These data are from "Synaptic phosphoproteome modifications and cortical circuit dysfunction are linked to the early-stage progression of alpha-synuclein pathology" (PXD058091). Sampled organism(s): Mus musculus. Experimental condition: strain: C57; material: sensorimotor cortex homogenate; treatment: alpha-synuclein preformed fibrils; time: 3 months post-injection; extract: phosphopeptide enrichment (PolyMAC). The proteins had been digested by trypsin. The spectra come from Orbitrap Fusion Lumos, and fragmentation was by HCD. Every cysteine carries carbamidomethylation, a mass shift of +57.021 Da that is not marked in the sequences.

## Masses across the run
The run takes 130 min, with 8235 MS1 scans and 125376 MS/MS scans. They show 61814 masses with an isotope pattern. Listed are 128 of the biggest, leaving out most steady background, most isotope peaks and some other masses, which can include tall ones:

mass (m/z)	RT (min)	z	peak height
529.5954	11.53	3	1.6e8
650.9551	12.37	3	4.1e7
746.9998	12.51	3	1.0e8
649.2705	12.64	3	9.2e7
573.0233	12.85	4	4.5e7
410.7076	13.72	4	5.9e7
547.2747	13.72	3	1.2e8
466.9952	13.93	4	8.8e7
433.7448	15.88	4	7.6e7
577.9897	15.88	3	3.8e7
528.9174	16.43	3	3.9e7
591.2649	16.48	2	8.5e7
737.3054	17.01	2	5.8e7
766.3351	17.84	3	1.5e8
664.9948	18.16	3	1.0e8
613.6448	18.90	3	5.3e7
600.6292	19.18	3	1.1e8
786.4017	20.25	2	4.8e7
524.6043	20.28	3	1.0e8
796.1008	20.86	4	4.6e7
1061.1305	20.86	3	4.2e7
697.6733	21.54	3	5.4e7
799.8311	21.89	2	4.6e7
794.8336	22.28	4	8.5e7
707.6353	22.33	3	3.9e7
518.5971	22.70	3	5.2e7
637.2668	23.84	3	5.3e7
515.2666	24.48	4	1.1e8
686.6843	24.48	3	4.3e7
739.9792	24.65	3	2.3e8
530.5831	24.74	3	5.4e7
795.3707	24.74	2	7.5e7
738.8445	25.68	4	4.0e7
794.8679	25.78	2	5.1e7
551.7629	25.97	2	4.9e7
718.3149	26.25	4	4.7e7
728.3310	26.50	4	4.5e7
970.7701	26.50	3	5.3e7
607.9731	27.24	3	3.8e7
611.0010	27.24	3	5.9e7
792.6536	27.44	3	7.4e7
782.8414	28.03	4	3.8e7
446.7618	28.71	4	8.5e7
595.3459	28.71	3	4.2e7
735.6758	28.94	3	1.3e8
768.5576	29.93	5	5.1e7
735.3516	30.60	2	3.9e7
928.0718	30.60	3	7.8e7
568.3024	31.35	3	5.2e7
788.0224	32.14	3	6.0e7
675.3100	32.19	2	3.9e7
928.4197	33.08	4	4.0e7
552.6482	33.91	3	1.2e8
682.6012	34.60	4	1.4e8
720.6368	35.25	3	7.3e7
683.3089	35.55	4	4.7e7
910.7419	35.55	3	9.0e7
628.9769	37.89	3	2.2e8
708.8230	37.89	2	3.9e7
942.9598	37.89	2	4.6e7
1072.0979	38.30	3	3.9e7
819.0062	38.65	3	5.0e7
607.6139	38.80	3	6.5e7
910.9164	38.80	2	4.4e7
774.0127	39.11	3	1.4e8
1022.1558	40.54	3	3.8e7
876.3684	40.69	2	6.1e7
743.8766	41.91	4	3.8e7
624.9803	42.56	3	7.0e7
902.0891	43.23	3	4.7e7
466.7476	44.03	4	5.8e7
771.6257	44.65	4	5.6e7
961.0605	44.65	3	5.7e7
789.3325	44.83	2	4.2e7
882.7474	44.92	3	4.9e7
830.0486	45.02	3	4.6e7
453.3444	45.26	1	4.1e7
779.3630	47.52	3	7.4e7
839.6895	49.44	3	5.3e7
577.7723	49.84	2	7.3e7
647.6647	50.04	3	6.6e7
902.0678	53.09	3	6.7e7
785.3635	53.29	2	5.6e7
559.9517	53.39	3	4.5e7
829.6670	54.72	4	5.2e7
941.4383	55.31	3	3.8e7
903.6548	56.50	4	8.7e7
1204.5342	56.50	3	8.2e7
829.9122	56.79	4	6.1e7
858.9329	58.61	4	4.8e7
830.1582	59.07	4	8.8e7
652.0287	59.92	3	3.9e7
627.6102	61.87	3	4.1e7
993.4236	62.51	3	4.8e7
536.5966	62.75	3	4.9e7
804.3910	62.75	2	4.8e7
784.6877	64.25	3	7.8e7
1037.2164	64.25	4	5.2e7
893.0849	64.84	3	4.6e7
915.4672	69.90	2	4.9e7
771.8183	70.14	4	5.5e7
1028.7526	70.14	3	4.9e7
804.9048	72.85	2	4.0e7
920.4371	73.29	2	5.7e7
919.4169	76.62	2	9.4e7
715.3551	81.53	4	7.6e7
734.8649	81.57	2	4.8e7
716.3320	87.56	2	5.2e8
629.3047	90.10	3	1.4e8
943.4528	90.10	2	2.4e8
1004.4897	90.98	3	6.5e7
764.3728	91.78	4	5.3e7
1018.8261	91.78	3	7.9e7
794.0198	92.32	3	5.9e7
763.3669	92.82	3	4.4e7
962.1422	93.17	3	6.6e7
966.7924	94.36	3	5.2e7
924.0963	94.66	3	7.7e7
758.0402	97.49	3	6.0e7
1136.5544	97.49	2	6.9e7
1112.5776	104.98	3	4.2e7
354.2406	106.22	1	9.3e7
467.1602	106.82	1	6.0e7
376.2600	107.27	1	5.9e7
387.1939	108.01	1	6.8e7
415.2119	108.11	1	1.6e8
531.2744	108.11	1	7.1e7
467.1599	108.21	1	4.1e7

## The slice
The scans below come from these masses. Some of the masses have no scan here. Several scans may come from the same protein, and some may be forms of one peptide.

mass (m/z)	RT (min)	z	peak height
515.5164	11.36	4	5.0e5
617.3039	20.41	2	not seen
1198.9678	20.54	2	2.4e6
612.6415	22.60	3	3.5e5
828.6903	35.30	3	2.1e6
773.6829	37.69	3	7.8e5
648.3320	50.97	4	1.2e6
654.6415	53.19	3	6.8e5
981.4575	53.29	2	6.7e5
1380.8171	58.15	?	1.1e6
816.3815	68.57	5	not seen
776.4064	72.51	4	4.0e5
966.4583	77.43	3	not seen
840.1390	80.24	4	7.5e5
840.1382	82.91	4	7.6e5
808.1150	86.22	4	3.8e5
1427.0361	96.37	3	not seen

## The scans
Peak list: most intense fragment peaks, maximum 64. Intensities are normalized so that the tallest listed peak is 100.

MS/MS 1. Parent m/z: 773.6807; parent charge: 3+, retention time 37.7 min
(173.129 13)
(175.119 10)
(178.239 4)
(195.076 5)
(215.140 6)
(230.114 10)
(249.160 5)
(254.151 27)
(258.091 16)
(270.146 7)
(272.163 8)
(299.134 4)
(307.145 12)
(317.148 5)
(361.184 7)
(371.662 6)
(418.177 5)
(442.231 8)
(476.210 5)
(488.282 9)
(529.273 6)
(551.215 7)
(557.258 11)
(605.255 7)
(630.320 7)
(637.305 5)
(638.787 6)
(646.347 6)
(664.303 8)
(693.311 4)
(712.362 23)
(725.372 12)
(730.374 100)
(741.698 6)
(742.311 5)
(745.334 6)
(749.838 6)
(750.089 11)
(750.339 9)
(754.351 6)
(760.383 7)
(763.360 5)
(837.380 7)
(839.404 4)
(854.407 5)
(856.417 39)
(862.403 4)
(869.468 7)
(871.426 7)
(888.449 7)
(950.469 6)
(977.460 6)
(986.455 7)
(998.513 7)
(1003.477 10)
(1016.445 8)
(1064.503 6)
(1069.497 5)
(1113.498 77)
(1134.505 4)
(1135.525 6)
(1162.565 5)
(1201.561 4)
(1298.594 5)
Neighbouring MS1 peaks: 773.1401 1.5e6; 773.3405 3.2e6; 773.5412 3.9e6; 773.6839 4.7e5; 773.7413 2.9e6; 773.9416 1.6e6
Putative peptide: LEKQNSLEY[+79.9663]MDQNDDRLK - 65% or LEKQNS[+79.9663]LEYMDQNDDRLK - 25%
The site of the modification is ambiguous.
Protein: Hepatic and glial cell adhesion molecule (Hepacam, Q640R3)
Peaks accounted for, taking the likeliest candidate: y8 = 1003.477, y8-NH3 = 986.455, y7-NH3 = 871.426, y7 = 888.449, y6 = 760.383, y5 = 646.347, a2 = 215.140, y9 = 1134.505

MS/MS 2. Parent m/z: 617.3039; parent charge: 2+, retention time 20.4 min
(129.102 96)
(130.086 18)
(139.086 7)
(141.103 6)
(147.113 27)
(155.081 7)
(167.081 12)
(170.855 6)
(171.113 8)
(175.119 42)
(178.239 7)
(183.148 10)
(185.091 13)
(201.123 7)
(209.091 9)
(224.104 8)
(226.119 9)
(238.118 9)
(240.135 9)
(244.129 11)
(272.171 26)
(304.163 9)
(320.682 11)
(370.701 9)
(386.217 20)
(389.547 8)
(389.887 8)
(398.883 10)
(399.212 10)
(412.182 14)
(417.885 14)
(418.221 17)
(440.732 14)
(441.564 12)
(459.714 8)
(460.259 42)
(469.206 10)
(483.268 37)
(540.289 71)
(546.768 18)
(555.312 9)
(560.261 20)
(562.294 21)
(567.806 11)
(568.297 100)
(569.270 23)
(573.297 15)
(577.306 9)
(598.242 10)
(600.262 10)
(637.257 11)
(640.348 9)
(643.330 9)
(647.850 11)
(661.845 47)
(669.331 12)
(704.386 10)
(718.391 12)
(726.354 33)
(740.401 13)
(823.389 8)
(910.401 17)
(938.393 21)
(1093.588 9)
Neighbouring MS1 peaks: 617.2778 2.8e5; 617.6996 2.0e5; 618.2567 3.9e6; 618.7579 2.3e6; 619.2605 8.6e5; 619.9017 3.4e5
Putative peptide: KALEAT[+79.9663]GPGGPR - 90%
Protein: Centrosomal protein of 131 kDa (Cep131, Q62036)
Peaks accounted for: y6 = 540.289, y1 = 175.119, y5 = 483.268, y2 = 272.171, y4 = 386.217

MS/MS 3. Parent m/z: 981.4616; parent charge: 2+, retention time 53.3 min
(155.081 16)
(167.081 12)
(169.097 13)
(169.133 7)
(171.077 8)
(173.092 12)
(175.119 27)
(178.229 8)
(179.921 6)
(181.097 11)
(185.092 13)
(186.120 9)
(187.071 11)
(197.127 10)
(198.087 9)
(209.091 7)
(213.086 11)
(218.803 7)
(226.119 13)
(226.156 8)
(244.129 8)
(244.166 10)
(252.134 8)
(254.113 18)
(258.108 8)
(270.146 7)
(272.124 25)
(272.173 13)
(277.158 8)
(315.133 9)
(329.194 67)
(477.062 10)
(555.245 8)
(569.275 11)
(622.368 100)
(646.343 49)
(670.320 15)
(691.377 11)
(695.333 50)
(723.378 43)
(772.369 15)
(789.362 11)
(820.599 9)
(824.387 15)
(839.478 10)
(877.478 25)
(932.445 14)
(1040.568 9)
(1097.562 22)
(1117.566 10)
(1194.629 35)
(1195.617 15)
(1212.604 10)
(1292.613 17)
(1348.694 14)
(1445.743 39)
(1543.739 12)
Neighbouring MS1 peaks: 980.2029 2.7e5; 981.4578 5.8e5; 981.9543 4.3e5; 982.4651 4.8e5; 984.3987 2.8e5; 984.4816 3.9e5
Putative peptide: STTEPGPPGYSVS[+79.9663]PPVPGR - 90%
Protein: Hepatic and glial cell adhesion molecule (Hepacam, Q640R3)
Peaks accounted for: y6 = 622.368, y3 = 329.194, y13^2+ = 695.333, y13-H3PO4^2+ = 646.343, y15-H3PO4^2+ = 723.378, y15-H3PO4 = 1445.743, y12-H3PO4 = 1194.629, y1 = 175.119, b3-H2O = 272.124, y12 = 1292.613, int(PG) = 155.081, y15^2+ = 772.369, b9 = 824.387, y14-H3PO4 = 1348.694, y15 = 1543.739, int(PGPPGY) = 569.275, y7 = 789.362, int(PV) = 197.127, int(PGP) = 252.134, b6-H2O = 555.245, b2-H2O = 171.077, int(PV-CO) = 169.133

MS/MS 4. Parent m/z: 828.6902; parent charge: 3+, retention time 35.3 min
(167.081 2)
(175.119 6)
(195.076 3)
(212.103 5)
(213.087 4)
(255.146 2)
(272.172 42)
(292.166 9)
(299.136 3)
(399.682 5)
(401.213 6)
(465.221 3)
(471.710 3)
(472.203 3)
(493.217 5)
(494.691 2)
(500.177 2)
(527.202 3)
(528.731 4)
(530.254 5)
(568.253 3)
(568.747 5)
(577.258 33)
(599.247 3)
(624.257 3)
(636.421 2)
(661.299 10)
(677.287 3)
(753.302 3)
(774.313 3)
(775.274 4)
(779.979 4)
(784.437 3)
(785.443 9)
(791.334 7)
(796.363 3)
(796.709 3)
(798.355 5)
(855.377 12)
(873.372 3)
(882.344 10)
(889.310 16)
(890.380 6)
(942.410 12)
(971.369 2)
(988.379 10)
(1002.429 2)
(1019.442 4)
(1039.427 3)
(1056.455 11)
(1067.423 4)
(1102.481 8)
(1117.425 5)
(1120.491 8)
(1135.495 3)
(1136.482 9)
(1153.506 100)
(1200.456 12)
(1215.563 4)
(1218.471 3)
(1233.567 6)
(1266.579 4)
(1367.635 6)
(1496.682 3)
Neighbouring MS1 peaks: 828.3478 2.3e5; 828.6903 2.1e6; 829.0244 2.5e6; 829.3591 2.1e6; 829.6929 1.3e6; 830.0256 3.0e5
Putative peptide: KYSNS[+79.9663]DNVETIPNSGHMEEPR - 50% or KYS[+79.9663]NSDNVETIPNSGHMEEPR - 45%
The site of the modification is ambiguous.
Protein: Metabotropic glycine receptor (Gpr158, Q8C419)
Peaks accounted for, taking the likeliest candidate: y10 = 1153.506, y2 = 272.172, y10^2+ = 577.258, b7 = 889.310, y7 = 855.377, y8 = 942.410, b10-H2O = 1200.456, y9 = 1056.455, y5 = 661.299, b8 = 988.379, y10-NH3 = 1136.482, b2 = 292.166, b10-H3PO4 = 1120.491, b7-H3PO4 = 791.334, y3 = 401.213, y1 = 175.119, y12 = 1367.635, b11-H3PO4 = 1233.567, y4 = 530.254, y6 = 798.355, y10-NH3^2+ = 568.747, int(PN) = 212.103, b9 = 1117.425, int(PNSGH) = 493.217, y6^2+ = 399.682, b9-H3PO4 = 1019.442, y11 = 1266.579, b6 = 775.274, y9^2+ = 528.731, int(PNS) = 299.136, b10 = 1218.471, b6-H3PO4 = 677.287, y13 = 1496.682, y9-NH3 = 1039.427, y10-H2O^2+ = 568.253, y8^2+ = 471.710, y10-H2O = 1135.495, int(PNSGHM) = 624.257, y2-NH3 = 255.146, b8^2+ = 494.691

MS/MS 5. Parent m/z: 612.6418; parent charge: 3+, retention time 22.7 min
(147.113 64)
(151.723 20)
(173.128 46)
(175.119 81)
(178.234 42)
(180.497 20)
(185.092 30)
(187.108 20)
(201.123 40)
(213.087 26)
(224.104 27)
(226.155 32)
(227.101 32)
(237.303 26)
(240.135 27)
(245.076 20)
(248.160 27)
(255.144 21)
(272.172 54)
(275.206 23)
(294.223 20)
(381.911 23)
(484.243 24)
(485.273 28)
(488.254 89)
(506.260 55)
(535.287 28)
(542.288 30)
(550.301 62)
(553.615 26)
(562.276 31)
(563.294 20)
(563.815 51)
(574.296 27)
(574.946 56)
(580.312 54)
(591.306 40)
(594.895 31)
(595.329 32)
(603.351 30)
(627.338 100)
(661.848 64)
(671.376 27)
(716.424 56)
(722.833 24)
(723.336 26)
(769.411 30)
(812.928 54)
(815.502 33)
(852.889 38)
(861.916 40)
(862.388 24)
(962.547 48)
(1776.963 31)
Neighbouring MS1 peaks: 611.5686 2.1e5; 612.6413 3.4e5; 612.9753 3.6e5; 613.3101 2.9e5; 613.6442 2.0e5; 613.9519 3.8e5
Putative peptide: ISSKS[+79.9663]PGHM[+15.9949]VILNQTK - 98%
Protein: SAFB-like transcription modulator (Sltm, Q8CH25)
Peaks accounted for: y11^2+ = 627.338, y1 = 147.113, y12-H3PO4^2+ = 661.848, y9^2+ = 550.301, y15^3+ = 574.946, y6 = 716.424, y15-H3PO4^2+ = 812.928, y8 = 962.547, a2 = 173.128, y15^2+ = 861.916, b2 = 201.123, precursor-CH4SO^3+ = 591.306, y7 = 815.502, y5 = 603.351, y14-H3PO4^2+ = 769.411, b5-H3PO4 = 485.273, y2 = 248.160

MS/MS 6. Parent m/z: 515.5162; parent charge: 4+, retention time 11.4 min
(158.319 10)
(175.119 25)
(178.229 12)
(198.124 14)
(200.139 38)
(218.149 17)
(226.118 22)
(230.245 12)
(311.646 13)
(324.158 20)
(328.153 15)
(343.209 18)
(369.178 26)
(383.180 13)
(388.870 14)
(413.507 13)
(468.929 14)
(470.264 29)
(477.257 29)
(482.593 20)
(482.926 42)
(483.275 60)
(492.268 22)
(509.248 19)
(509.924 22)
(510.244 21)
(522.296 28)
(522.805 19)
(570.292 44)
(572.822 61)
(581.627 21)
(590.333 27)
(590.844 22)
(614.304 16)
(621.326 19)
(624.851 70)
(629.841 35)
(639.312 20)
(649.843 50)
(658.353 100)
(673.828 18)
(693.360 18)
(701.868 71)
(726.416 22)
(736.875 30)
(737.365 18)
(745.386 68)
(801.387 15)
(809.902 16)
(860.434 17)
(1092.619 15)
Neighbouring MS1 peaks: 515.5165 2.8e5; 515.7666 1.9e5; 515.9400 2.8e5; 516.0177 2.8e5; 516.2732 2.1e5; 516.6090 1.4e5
Putative peptide: KNPTESSGNTGRPKEESLK - 90%
Protein: Metabotropic glycine receptor (Gpr158, Q8C419)
Peaks accounted for: y12^2+ = 658.353, y13^2+ = 701.868, y14^2+ = 745.386, y10^2+ = 572.822, y12-NH3^2+ = 649.843, b5 = 570.292, y11^2+ = 629.841, y14-NH3^2+ = 736.875, y9^2+ = 522.296, b2-NH3 = 226.118, b6-H2O = 639.312, y11-NH3^2+ = 621.326, y13-NH3^2+ = 693.360, y16^2+ = 860.434, y15^2+ = 809.902, b8 = 801.387, int(PTE) = 328.153

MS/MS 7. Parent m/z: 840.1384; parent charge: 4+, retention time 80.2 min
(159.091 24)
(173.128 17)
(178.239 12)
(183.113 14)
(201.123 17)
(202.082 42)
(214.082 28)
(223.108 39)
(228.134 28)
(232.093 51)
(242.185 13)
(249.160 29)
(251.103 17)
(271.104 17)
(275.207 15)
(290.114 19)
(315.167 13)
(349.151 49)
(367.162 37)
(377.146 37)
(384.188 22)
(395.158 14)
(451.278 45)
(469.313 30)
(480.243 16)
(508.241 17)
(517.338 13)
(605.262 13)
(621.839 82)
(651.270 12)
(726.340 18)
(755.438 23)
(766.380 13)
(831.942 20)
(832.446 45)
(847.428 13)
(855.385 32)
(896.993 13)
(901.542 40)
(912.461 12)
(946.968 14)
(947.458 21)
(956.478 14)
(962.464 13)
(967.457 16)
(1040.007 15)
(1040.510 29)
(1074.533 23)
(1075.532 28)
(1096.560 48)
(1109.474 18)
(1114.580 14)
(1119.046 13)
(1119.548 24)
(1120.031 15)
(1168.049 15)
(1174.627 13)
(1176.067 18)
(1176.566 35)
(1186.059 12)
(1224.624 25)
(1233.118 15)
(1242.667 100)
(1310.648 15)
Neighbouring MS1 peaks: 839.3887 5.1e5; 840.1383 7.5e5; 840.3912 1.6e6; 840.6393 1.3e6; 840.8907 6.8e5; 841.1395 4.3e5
Putative peptide: SGSYLNSSINSAWS[+79.9663]EHSLDPEDIRDELKK - 85% or another sequence or form - 15%
Protein: Metabotropic glycine receptor (Gpr158, Q8C419)
Peaks accounted for: y10 = 1242.667, y10^2+ = 621.839, b3 = 232.093, y7^2+ = 451.278, y7 = 901.542, a4 = 367.162, b4-H2O = 377.146, y20-H3PO4^2+ isotope = 1176.566, y17-H3PO4^2+ isotope = 1040.510, b3-H2O = 214.082, y18-H3PO4^2+ = 1075.532, immonium W = 159.091, y19-H3PO4^2+ isotope = 1119.548, y20-H3PO4^2+ = 1176.067, y17^3+ = 726.340, b5 = 508.241, a5 = 480.243, y2 = 275.207, y17-H3PO4^2+ = 1040.007, y19^2+ = 1168.049, b4 = 395.158, y16-H3PO4^2+ = 946.968, y19-H3PO4^2+ = 1119.046, y4 = 517.338, int(LNS) = 315.167, b6-NH3 = 605.262, y15^2+ = 912.461

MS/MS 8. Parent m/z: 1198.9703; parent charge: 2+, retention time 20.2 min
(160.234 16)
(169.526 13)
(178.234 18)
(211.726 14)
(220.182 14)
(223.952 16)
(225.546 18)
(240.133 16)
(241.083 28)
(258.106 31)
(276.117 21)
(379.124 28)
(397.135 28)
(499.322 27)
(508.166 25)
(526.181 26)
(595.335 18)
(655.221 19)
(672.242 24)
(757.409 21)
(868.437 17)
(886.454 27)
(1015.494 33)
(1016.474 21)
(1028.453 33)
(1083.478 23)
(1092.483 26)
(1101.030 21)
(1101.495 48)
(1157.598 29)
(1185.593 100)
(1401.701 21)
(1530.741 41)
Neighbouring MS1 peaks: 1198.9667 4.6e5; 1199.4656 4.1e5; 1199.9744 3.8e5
Putative peptide: KLEKEEEEGISQES[+79.9663]S[+79.9663]EEEQ - 45% or KLEKEEEEGIS[+79.9663]QES[+79.9663]SEEEQ - 20% or KLEKEEEEGIS[+79.9663]QESS[+79.9663]EEEQ - 20%
The site of the modification is ambiguous.
Protein: High mobility group protein HMG-I/HMG-Y (Hmga1, P17095)
Peaks accounted for, taking the likeliest candidate: b10 = 1185.593, b8 = 1015.494, y2-H2O = 258.106, a10 = 1157.598, b7 = 886.454, b4 = 499.322, y2 = 276.117, b6 = 757.409, b7-H2O = 868.437

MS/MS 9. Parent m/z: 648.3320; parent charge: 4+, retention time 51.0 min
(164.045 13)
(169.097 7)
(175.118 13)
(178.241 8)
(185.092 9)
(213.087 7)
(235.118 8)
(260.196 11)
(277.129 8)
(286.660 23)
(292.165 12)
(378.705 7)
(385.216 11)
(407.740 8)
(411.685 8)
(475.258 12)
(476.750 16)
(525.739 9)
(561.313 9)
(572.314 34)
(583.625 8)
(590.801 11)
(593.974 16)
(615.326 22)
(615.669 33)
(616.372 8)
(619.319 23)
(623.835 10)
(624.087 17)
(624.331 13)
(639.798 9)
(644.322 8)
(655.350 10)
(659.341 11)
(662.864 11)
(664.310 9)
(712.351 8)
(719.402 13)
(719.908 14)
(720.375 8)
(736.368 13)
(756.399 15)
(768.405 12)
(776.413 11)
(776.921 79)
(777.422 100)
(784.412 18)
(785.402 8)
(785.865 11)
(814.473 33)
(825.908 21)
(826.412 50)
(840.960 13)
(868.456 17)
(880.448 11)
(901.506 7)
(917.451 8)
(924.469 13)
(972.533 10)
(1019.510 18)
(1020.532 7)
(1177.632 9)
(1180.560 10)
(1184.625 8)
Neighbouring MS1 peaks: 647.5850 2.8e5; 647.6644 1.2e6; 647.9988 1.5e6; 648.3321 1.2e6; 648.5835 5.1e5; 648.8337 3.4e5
Putative peptide: RRVS[+79.9663]QDLDVEKPDASPTSLQLR - 90%
Protein: SAM and SH3 domain-containing protein 1 (Sash1, P59808)
Peaks accounted for: y7 = 814.473, precursor-H3PO4^4+ isotope = 624.087, b8-H3PO4^2+ = 476.750, y1 = 175.118, b10-H3PO4^2+ = 590.801, y9 = 972.533, precursor-H3PO4^4+ = 623.835, b8^2+ = 525.739, b10^2+ = 639.798, y11 = 1184.625, y5 = 616.372, b6^2+ = 411.685, y7^2+ = 407.740, y8 = 901.506

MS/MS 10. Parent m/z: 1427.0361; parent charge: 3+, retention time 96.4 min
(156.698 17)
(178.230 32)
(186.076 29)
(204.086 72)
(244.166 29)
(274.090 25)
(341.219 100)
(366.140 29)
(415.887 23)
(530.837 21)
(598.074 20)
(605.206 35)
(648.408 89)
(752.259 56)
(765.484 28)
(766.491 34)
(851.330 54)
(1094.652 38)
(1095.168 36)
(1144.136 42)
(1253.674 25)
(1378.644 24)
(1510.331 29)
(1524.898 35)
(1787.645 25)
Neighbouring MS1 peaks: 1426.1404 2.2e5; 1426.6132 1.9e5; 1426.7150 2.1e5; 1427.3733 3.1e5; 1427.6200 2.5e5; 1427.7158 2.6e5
Putative peptide: DPCSYEVLQASDIMDGPDPGAPVKLPCLPVKLS[+79.9663]PPLPPK picked at isotope +1 - 60% or another sequence or form - 40%
Protein: Phosphatase and actin regulator 1 (Phactr1, Q2M3X8), if the peptide is right
Peaks accounted for: y3 = 341.219, y6 = 648.408, b6 = 752.259, b7 = 851.330, b5-H2O = 605.206, y14-H3PO4 = 1524.898, y2 = 244.166

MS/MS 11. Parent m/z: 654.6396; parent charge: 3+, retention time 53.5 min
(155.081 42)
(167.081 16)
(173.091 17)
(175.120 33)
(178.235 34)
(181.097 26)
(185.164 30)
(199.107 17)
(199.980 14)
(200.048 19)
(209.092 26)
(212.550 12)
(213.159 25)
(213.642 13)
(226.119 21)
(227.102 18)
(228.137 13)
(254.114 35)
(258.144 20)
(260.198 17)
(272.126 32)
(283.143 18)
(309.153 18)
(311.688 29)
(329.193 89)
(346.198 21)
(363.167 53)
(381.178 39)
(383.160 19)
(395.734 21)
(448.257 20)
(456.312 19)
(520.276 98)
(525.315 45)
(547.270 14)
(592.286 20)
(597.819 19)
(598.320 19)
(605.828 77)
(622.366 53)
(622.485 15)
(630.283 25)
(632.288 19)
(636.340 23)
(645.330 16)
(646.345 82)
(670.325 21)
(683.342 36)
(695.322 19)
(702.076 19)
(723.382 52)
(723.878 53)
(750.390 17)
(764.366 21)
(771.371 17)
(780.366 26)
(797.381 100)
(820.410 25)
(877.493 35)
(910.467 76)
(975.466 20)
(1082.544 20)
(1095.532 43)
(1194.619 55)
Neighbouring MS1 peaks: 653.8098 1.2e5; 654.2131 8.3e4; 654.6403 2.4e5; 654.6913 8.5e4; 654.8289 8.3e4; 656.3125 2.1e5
The same neutral mass as scan 3, at another charge and at about the same time. Shared peaks include scan 3's y1, y3 and y6.
Putative peptide: STTEPGPPGYSVS[+79.9663]PPVPGR - 99%
Protein: Hepatic and glial cell adhesion molecule (Hepacam, Q640R3)
Peaks accounted for: y3 = 329.193, y13-H3PO4^2+ = 646.345, y12-H3PO4 = 1194.619, y6 = 622.366, y15-H3PO4^2+ isotope = 723.878, y15-H3PO4^2+ = 723.382, y5 = 525.315, int(EPGP) = 381.178, y9-H3PO4 = 877.493, y1 = 175.120, b3-H2O = 272.126, y6^2+ = 311.688, y8-H3PO4^2+ = 395.734, y7-H3PO4^2+ = 346.198, y9 = 975.466, int(PPVPG) = 448.257, y12-H3PO4^2+ isotope = 598.320, y12-H3PO4^2+ = 597.819, int(GPPG) = 309.153

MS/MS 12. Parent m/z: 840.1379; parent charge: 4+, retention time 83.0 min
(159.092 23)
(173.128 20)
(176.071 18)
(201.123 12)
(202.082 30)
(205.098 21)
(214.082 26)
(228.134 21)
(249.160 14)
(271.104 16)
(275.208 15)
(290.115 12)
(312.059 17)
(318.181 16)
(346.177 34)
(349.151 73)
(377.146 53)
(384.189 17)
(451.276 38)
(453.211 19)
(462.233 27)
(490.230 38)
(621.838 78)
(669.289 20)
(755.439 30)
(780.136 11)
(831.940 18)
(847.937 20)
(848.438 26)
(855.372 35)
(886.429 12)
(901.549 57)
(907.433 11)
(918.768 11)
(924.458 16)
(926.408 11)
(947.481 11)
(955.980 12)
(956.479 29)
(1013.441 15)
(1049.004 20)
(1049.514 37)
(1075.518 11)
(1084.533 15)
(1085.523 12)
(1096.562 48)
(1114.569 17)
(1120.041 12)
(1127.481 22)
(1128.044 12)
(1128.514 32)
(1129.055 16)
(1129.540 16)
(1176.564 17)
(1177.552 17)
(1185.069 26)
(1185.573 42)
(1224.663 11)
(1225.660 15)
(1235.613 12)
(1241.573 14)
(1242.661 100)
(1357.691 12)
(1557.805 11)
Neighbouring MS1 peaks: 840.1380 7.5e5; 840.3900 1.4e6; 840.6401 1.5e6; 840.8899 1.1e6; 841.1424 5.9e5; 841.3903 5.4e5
Same precursor as scan 7, but 3 min later. A modification may sit on another residue here, which would move the fragments between the two sites. Shared peaks include scan 7's y2, y7, y7^2+, y10 and y10^2+.
Putative peptide: SGS[+79.9663]YLNSSINSAWSEHSLDPEDIRDELKK - 55% or S[+79.9663]GSYLNSSINSAWSEHSLDPEDIRDELKK - 40%
The site of the modification is ambiguous.
Protein: Metabotropic glycine receptor (Gpr158, Q8C419)
Peaks accounted for, taking the likeliest candidate: y10 = 1242.661, y10^2+ = 621.838, y7 = 901.549, b4-H3PO4 = 377.146, y20^2+ isotope = 1185.573, y7^2+ = 451.276, b5-H3PO4 = 490.230, y17^2+ isotope = 1049.514, int(NS) = 202.082, b3-H3PO4 = 214.082, y14^2+ isotope = 848.438, y20^2+ = 1185.069, immonium W = 159.092, int(LN) = 228.134, int(SI-CO) = 173.128, y17^2+ = 1049.004, y14^2+ = 847.937, int(HSLD) = 453.211, b3 = 312.059, y20-NH3^2+ = 1176.564, y2 = 275.208, y10-H2O isotope = 1225.660, y18^2+ = 1084.533, int(SI) = 201.123, y16^2+ = 955.980, y11 = 1357.691, y19^2+ = 1128.044, y13 = 1557.805, y18-H2O^2+ = 1075.518, y10-H2O = 1224.663

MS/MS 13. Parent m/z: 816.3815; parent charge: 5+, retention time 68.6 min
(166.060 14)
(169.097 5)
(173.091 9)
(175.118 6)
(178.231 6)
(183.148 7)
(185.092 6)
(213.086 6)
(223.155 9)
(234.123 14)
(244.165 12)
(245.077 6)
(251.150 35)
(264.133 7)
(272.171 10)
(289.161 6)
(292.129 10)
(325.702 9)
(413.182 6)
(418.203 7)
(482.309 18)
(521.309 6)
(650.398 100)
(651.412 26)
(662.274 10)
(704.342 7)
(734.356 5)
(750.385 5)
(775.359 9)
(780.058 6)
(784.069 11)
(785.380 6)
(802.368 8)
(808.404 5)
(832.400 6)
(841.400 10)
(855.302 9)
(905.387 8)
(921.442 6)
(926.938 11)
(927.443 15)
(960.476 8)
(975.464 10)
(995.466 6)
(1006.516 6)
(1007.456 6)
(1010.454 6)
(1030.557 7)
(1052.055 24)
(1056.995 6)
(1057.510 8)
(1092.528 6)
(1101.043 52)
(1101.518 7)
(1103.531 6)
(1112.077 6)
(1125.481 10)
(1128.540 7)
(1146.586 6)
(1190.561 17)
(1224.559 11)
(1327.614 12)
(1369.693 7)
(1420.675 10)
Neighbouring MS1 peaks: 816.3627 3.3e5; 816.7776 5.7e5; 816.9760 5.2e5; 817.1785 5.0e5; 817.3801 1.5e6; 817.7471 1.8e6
Putative peptide: ATEGLY[+79.9663]QANHKSIDKTEVCPWEIHSQSLLEDENR - 45% or ATEGLYQANHKS[+79.9663]IDKTEVCPWEIHSQSLLEDENR - 25% or ATEGLYQANHKSIDKT[+79.9663]EVCPWEIHSQSLLEDENR - 15%
The site of the modification is ambiguous.
Protein: Metabotropic glycine receptor (Gpr158, Q8C419)
Peaks accounted for, taking the likeliest candidate: y10 = 1190.561, y15^2+ isotope = 927.443, y11 = 1327.614, y15^2+ = 926.938, y8 = 975.464, y5 = 662.274, b2 = 173.091, y6 = 775.359, y3 = 418.203, y9 = 1103.531, y13^2+ = 785.380, y1 = 175.118, y2 = 289.161

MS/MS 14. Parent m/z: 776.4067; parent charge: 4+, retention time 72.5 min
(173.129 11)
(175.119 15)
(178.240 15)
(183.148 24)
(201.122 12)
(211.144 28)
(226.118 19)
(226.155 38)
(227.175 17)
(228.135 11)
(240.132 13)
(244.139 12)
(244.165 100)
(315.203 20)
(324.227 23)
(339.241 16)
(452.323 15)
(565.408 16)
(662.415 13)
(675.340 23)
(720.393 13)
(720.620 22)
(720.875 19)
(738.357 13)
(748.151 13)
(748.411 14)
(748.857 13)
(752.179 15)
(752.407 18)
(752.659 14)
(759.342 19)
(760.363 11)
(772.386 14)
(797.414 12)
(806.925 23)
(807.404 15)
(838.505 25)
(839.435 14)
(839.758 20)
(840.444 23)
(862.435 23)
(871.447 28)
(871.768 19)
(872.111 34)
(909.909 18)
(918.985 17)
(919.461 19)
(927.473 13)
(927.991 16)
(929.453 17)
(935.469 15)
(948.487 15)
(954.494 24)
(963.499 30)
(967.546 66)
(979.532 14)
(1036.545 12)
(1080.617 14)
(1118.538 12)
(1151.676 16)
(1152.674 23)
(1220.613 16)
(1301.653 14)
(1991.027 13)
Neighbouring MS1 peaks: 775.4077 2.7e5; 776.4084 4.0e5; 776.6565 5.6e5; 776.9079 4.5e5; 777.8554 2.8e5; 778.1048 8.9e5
Putative peptide: KPLLLSADELALETRPAEKEDTS[+79.9663]SLAPK - 30% or KPLLLSADELALETRPAEKEDT[+79.9663]SSLAPK - 25% or KPLLLSADELALETRPAEKEDTSS[+79.9663]LAPK - 25% or KPLLLSADELALET[+79.9663]RPAEKEDTSSLAPK - 5%
The site of the modification is ambiguous.
Protein: Major facilitator superfamily domain-containing protein 4A (Mfsd4a, Q6PDC8)
Peaks accounted for, taking the likeliest candidate: y2 = 244.165, b9 = 967.546, b2 = 226.155, b8 = 838.505, int(PLL) = 324.227, b11 isotope = 1152.674, y3 = 315.203, y9-H3PO4 = 929.453, b3 = 339.241, b11 = 1151.676, y23-H3PO4^2+ = 1220.613, b5 = 565.408, b4 = 452.323

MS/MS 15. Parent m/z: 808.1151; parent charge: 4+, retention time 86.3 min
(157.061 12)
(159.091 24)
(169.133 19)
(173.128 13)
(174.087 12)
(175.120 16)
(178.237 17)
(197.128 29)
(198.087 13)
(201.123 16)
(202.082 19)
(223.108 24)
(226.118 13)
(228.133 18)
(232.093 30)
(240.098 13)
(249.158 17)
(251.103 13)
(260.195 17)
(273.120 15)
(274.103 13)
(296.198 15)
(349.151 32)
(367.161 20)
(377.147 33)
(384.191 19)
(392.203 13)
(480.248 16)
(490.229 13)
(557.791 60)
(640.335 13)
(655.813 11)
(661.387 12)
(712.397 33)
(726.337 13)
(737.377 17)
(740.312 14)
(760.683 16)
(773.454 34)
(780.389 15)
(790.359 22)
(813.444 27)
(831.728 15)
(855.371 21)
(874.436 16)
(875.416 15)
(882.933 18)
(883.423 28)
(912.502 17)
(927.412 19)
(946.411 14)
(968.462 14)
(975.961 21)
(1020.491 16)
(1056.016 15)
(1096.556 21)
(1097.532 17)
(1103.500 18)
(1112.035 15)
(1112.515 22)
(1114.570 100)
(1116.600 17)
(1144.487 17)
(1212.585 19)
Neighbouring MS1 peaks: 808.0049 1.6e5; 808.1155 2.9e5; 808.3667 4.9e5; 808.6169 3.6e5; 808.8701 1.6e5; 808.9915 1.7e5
Putative peptide: SGSYLNSSINSAWS[+79.9663]EHSLDPEDIRDELK - 35% or SGSYLNSSINSAWSEHS[+79.9663]LDPEDIRDELK - 35% or SGSYLNSSINS[+79.9663]AWSEHSLDPEDIRDELK - 5% or another sequence or form - 25%
The site of the modification is ambiguous.
Protein: Metabotropic glycine receptor (Gpr158, Q8C419), if the peptide is right
Peaks accounted for, taking the likeliest candidate: y9 = 1114.570, y9^2+ = 557.791, y6 = 773.454, b4-H2O = 377.147, b3 = 232.093, immonium W = 159.091, y16-H3PO4^2+ = 975.961, y9-H2O = 1096.556, y10-NH3 = 1212.585, y15-H3PO4^2+ = 882.933, y9-NH3 = 1097.532, y2 = 260.195, y19-H3PO4^2+ = 1112.035, int(NSA) = 273.120, int(PEDIRD) = 726.337, b5-H2O = 490.229

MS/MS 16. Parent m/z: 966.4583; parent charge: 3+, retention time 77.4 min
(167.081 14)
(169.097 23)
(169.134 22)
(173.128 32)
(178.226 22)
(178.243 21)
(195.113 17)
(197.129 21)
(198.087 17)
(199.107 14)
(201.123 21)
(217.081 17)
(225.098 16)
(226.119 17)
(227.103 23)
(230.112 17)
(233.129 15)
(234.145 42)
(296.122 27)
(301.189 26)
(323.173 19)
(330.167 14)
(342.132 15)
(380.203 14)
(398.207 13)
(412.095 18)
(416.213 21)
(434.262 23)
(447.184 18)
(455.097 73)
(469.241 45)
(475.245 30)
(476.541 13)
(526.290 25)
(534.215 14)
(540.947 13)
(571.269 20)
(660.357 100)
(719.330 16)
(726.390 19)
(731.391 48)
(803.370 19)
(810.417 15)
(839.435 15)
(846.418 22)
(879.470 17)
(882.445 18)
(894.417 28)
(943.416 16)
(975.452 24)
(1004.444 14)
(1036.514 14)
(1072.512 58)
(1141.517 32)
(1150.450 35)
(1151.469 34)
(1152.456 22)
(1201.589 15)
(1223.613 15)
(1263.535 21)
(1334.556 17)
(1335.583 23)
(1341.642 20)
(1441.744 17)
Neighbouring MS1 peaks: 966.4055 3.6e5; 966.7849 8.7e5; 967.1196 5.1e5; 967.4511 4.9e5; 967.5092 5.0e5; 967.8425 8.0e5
Putative peptide: SLGTGAPVIESPYGESIS[+79.9663]PEDAPESISK - 90%
Protein: BetaCstF-64 variant 3 (Cstf2, B3V097)
Peaks accounted for: y6 = 660.357, y10 = 1072.512, y7 = 731.391, b6-H2O = 469.241, y2 = 234.145, y11-H3PO4 = 1141.517, a2 = 173.128, y17-H3PO4^2+ = 894.417, int(PVIES) = 526.290, y9 = 975.452, y12-NH3 = 1335.583, y4 = 434.262, y8 = 846.418, b5 = 416.213, b2 = 201.123, y11-H3PO4^2+ = 571.269, y13-H3PO4 = 1341.642, int(PYGE) = 447.184, int(GAP) = 226.119, int(TGA) = 230.112, y17^2+ = 943.416, int(PYGES) = 534.215, int(IES) = 330.167, b5-H2O = 398.207

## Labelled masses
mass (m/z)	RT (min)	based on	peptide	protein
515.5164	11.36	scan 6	KNPTESSGNTGRPKEESLK	Gpr158
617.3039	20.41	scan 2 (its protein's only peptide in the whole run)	KALEAT[+79.9663]GPGGPR	Cep131 (rests on one peptide)
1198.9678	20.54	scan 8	KLEKEEEEGISQES[+79.9663]S[+79.9663]EEEQ (site uncertain)	Hmga1
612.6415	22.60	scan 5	ISSKS[+79.9663]PGHM[+15.9949]VILNQTK	Sltm
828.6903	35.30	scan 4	KYSNS[+79.9663]DNVETIPNSGHMEEPR (site uncertain)	Gpr158
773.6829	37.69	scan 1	LEKQNSLEY[+79.9663]MDQNDDRLK (site uncertain)	Hepacam
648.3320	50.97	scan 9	RRVS[+79.9663]QDLDVEKPDASPTSLQLR	Sash1
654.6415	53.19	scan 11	STTEPGPPGYSVS[+79.9663]PPVPGR	Hepacam
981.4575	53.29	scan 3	STTEPGPPGYSVS[+79.9663]PPVPGR	Hepacam
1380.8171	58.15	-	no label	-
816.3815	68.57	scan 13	ATEGLY[+79.9663]QANHKSIDKTEVCPWEIHSQSLLEDENR (site uncertain)	Gpr158
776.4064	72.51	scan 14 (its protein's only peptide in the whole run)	KPLLLSADELALETRPAEKEDTS[+79.9663]SLAPK (site uncertain)	Mfsd4a (rests on one peptide)
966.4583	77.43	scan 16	SLGTGAPVIESPYGESIS[+79.9663]PEDAPESISK	Cstf2
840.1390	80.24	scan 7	SGSYLNSSINSAWS[+79.9663]EHSLDPEDIRDELKK	Gpr158
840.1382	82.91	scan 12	SGS[+79.9663]YLNSSINSAWSEHSLDPEDIRDELKK (site uncertain)	Gpr158
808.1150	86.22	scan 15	SGSYLNSSINSAWS[+79.9663]EHSLDPEDIRDELK (only a guess)	Gpr158, if the peptide is right
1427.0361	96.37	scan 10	DPCSYEVLQASDIMDGPDPGAPVKLPCLPVKLS[+79.9663]PPLPPK picked at isotope +1 (uncertain)	Phactr1, if the peptide is right

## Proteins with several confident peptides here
- Scans 1, 3 and 11: 2 peptides of Hepatic and glial cell adhesion molecule (Hepacam, Q640R3). These scans cover residues 275-292 and 333-351 of its 418 residues.
- Scans 4, 6, 7, 12 and 13: 4 peptides of Metabotropic glycine receptor (Gpr158, Q8C419). These scans cover residues 692-720, 790-808, 942-962 and 1048-1081 of its 1200 residues. Scan 15 may belong here too.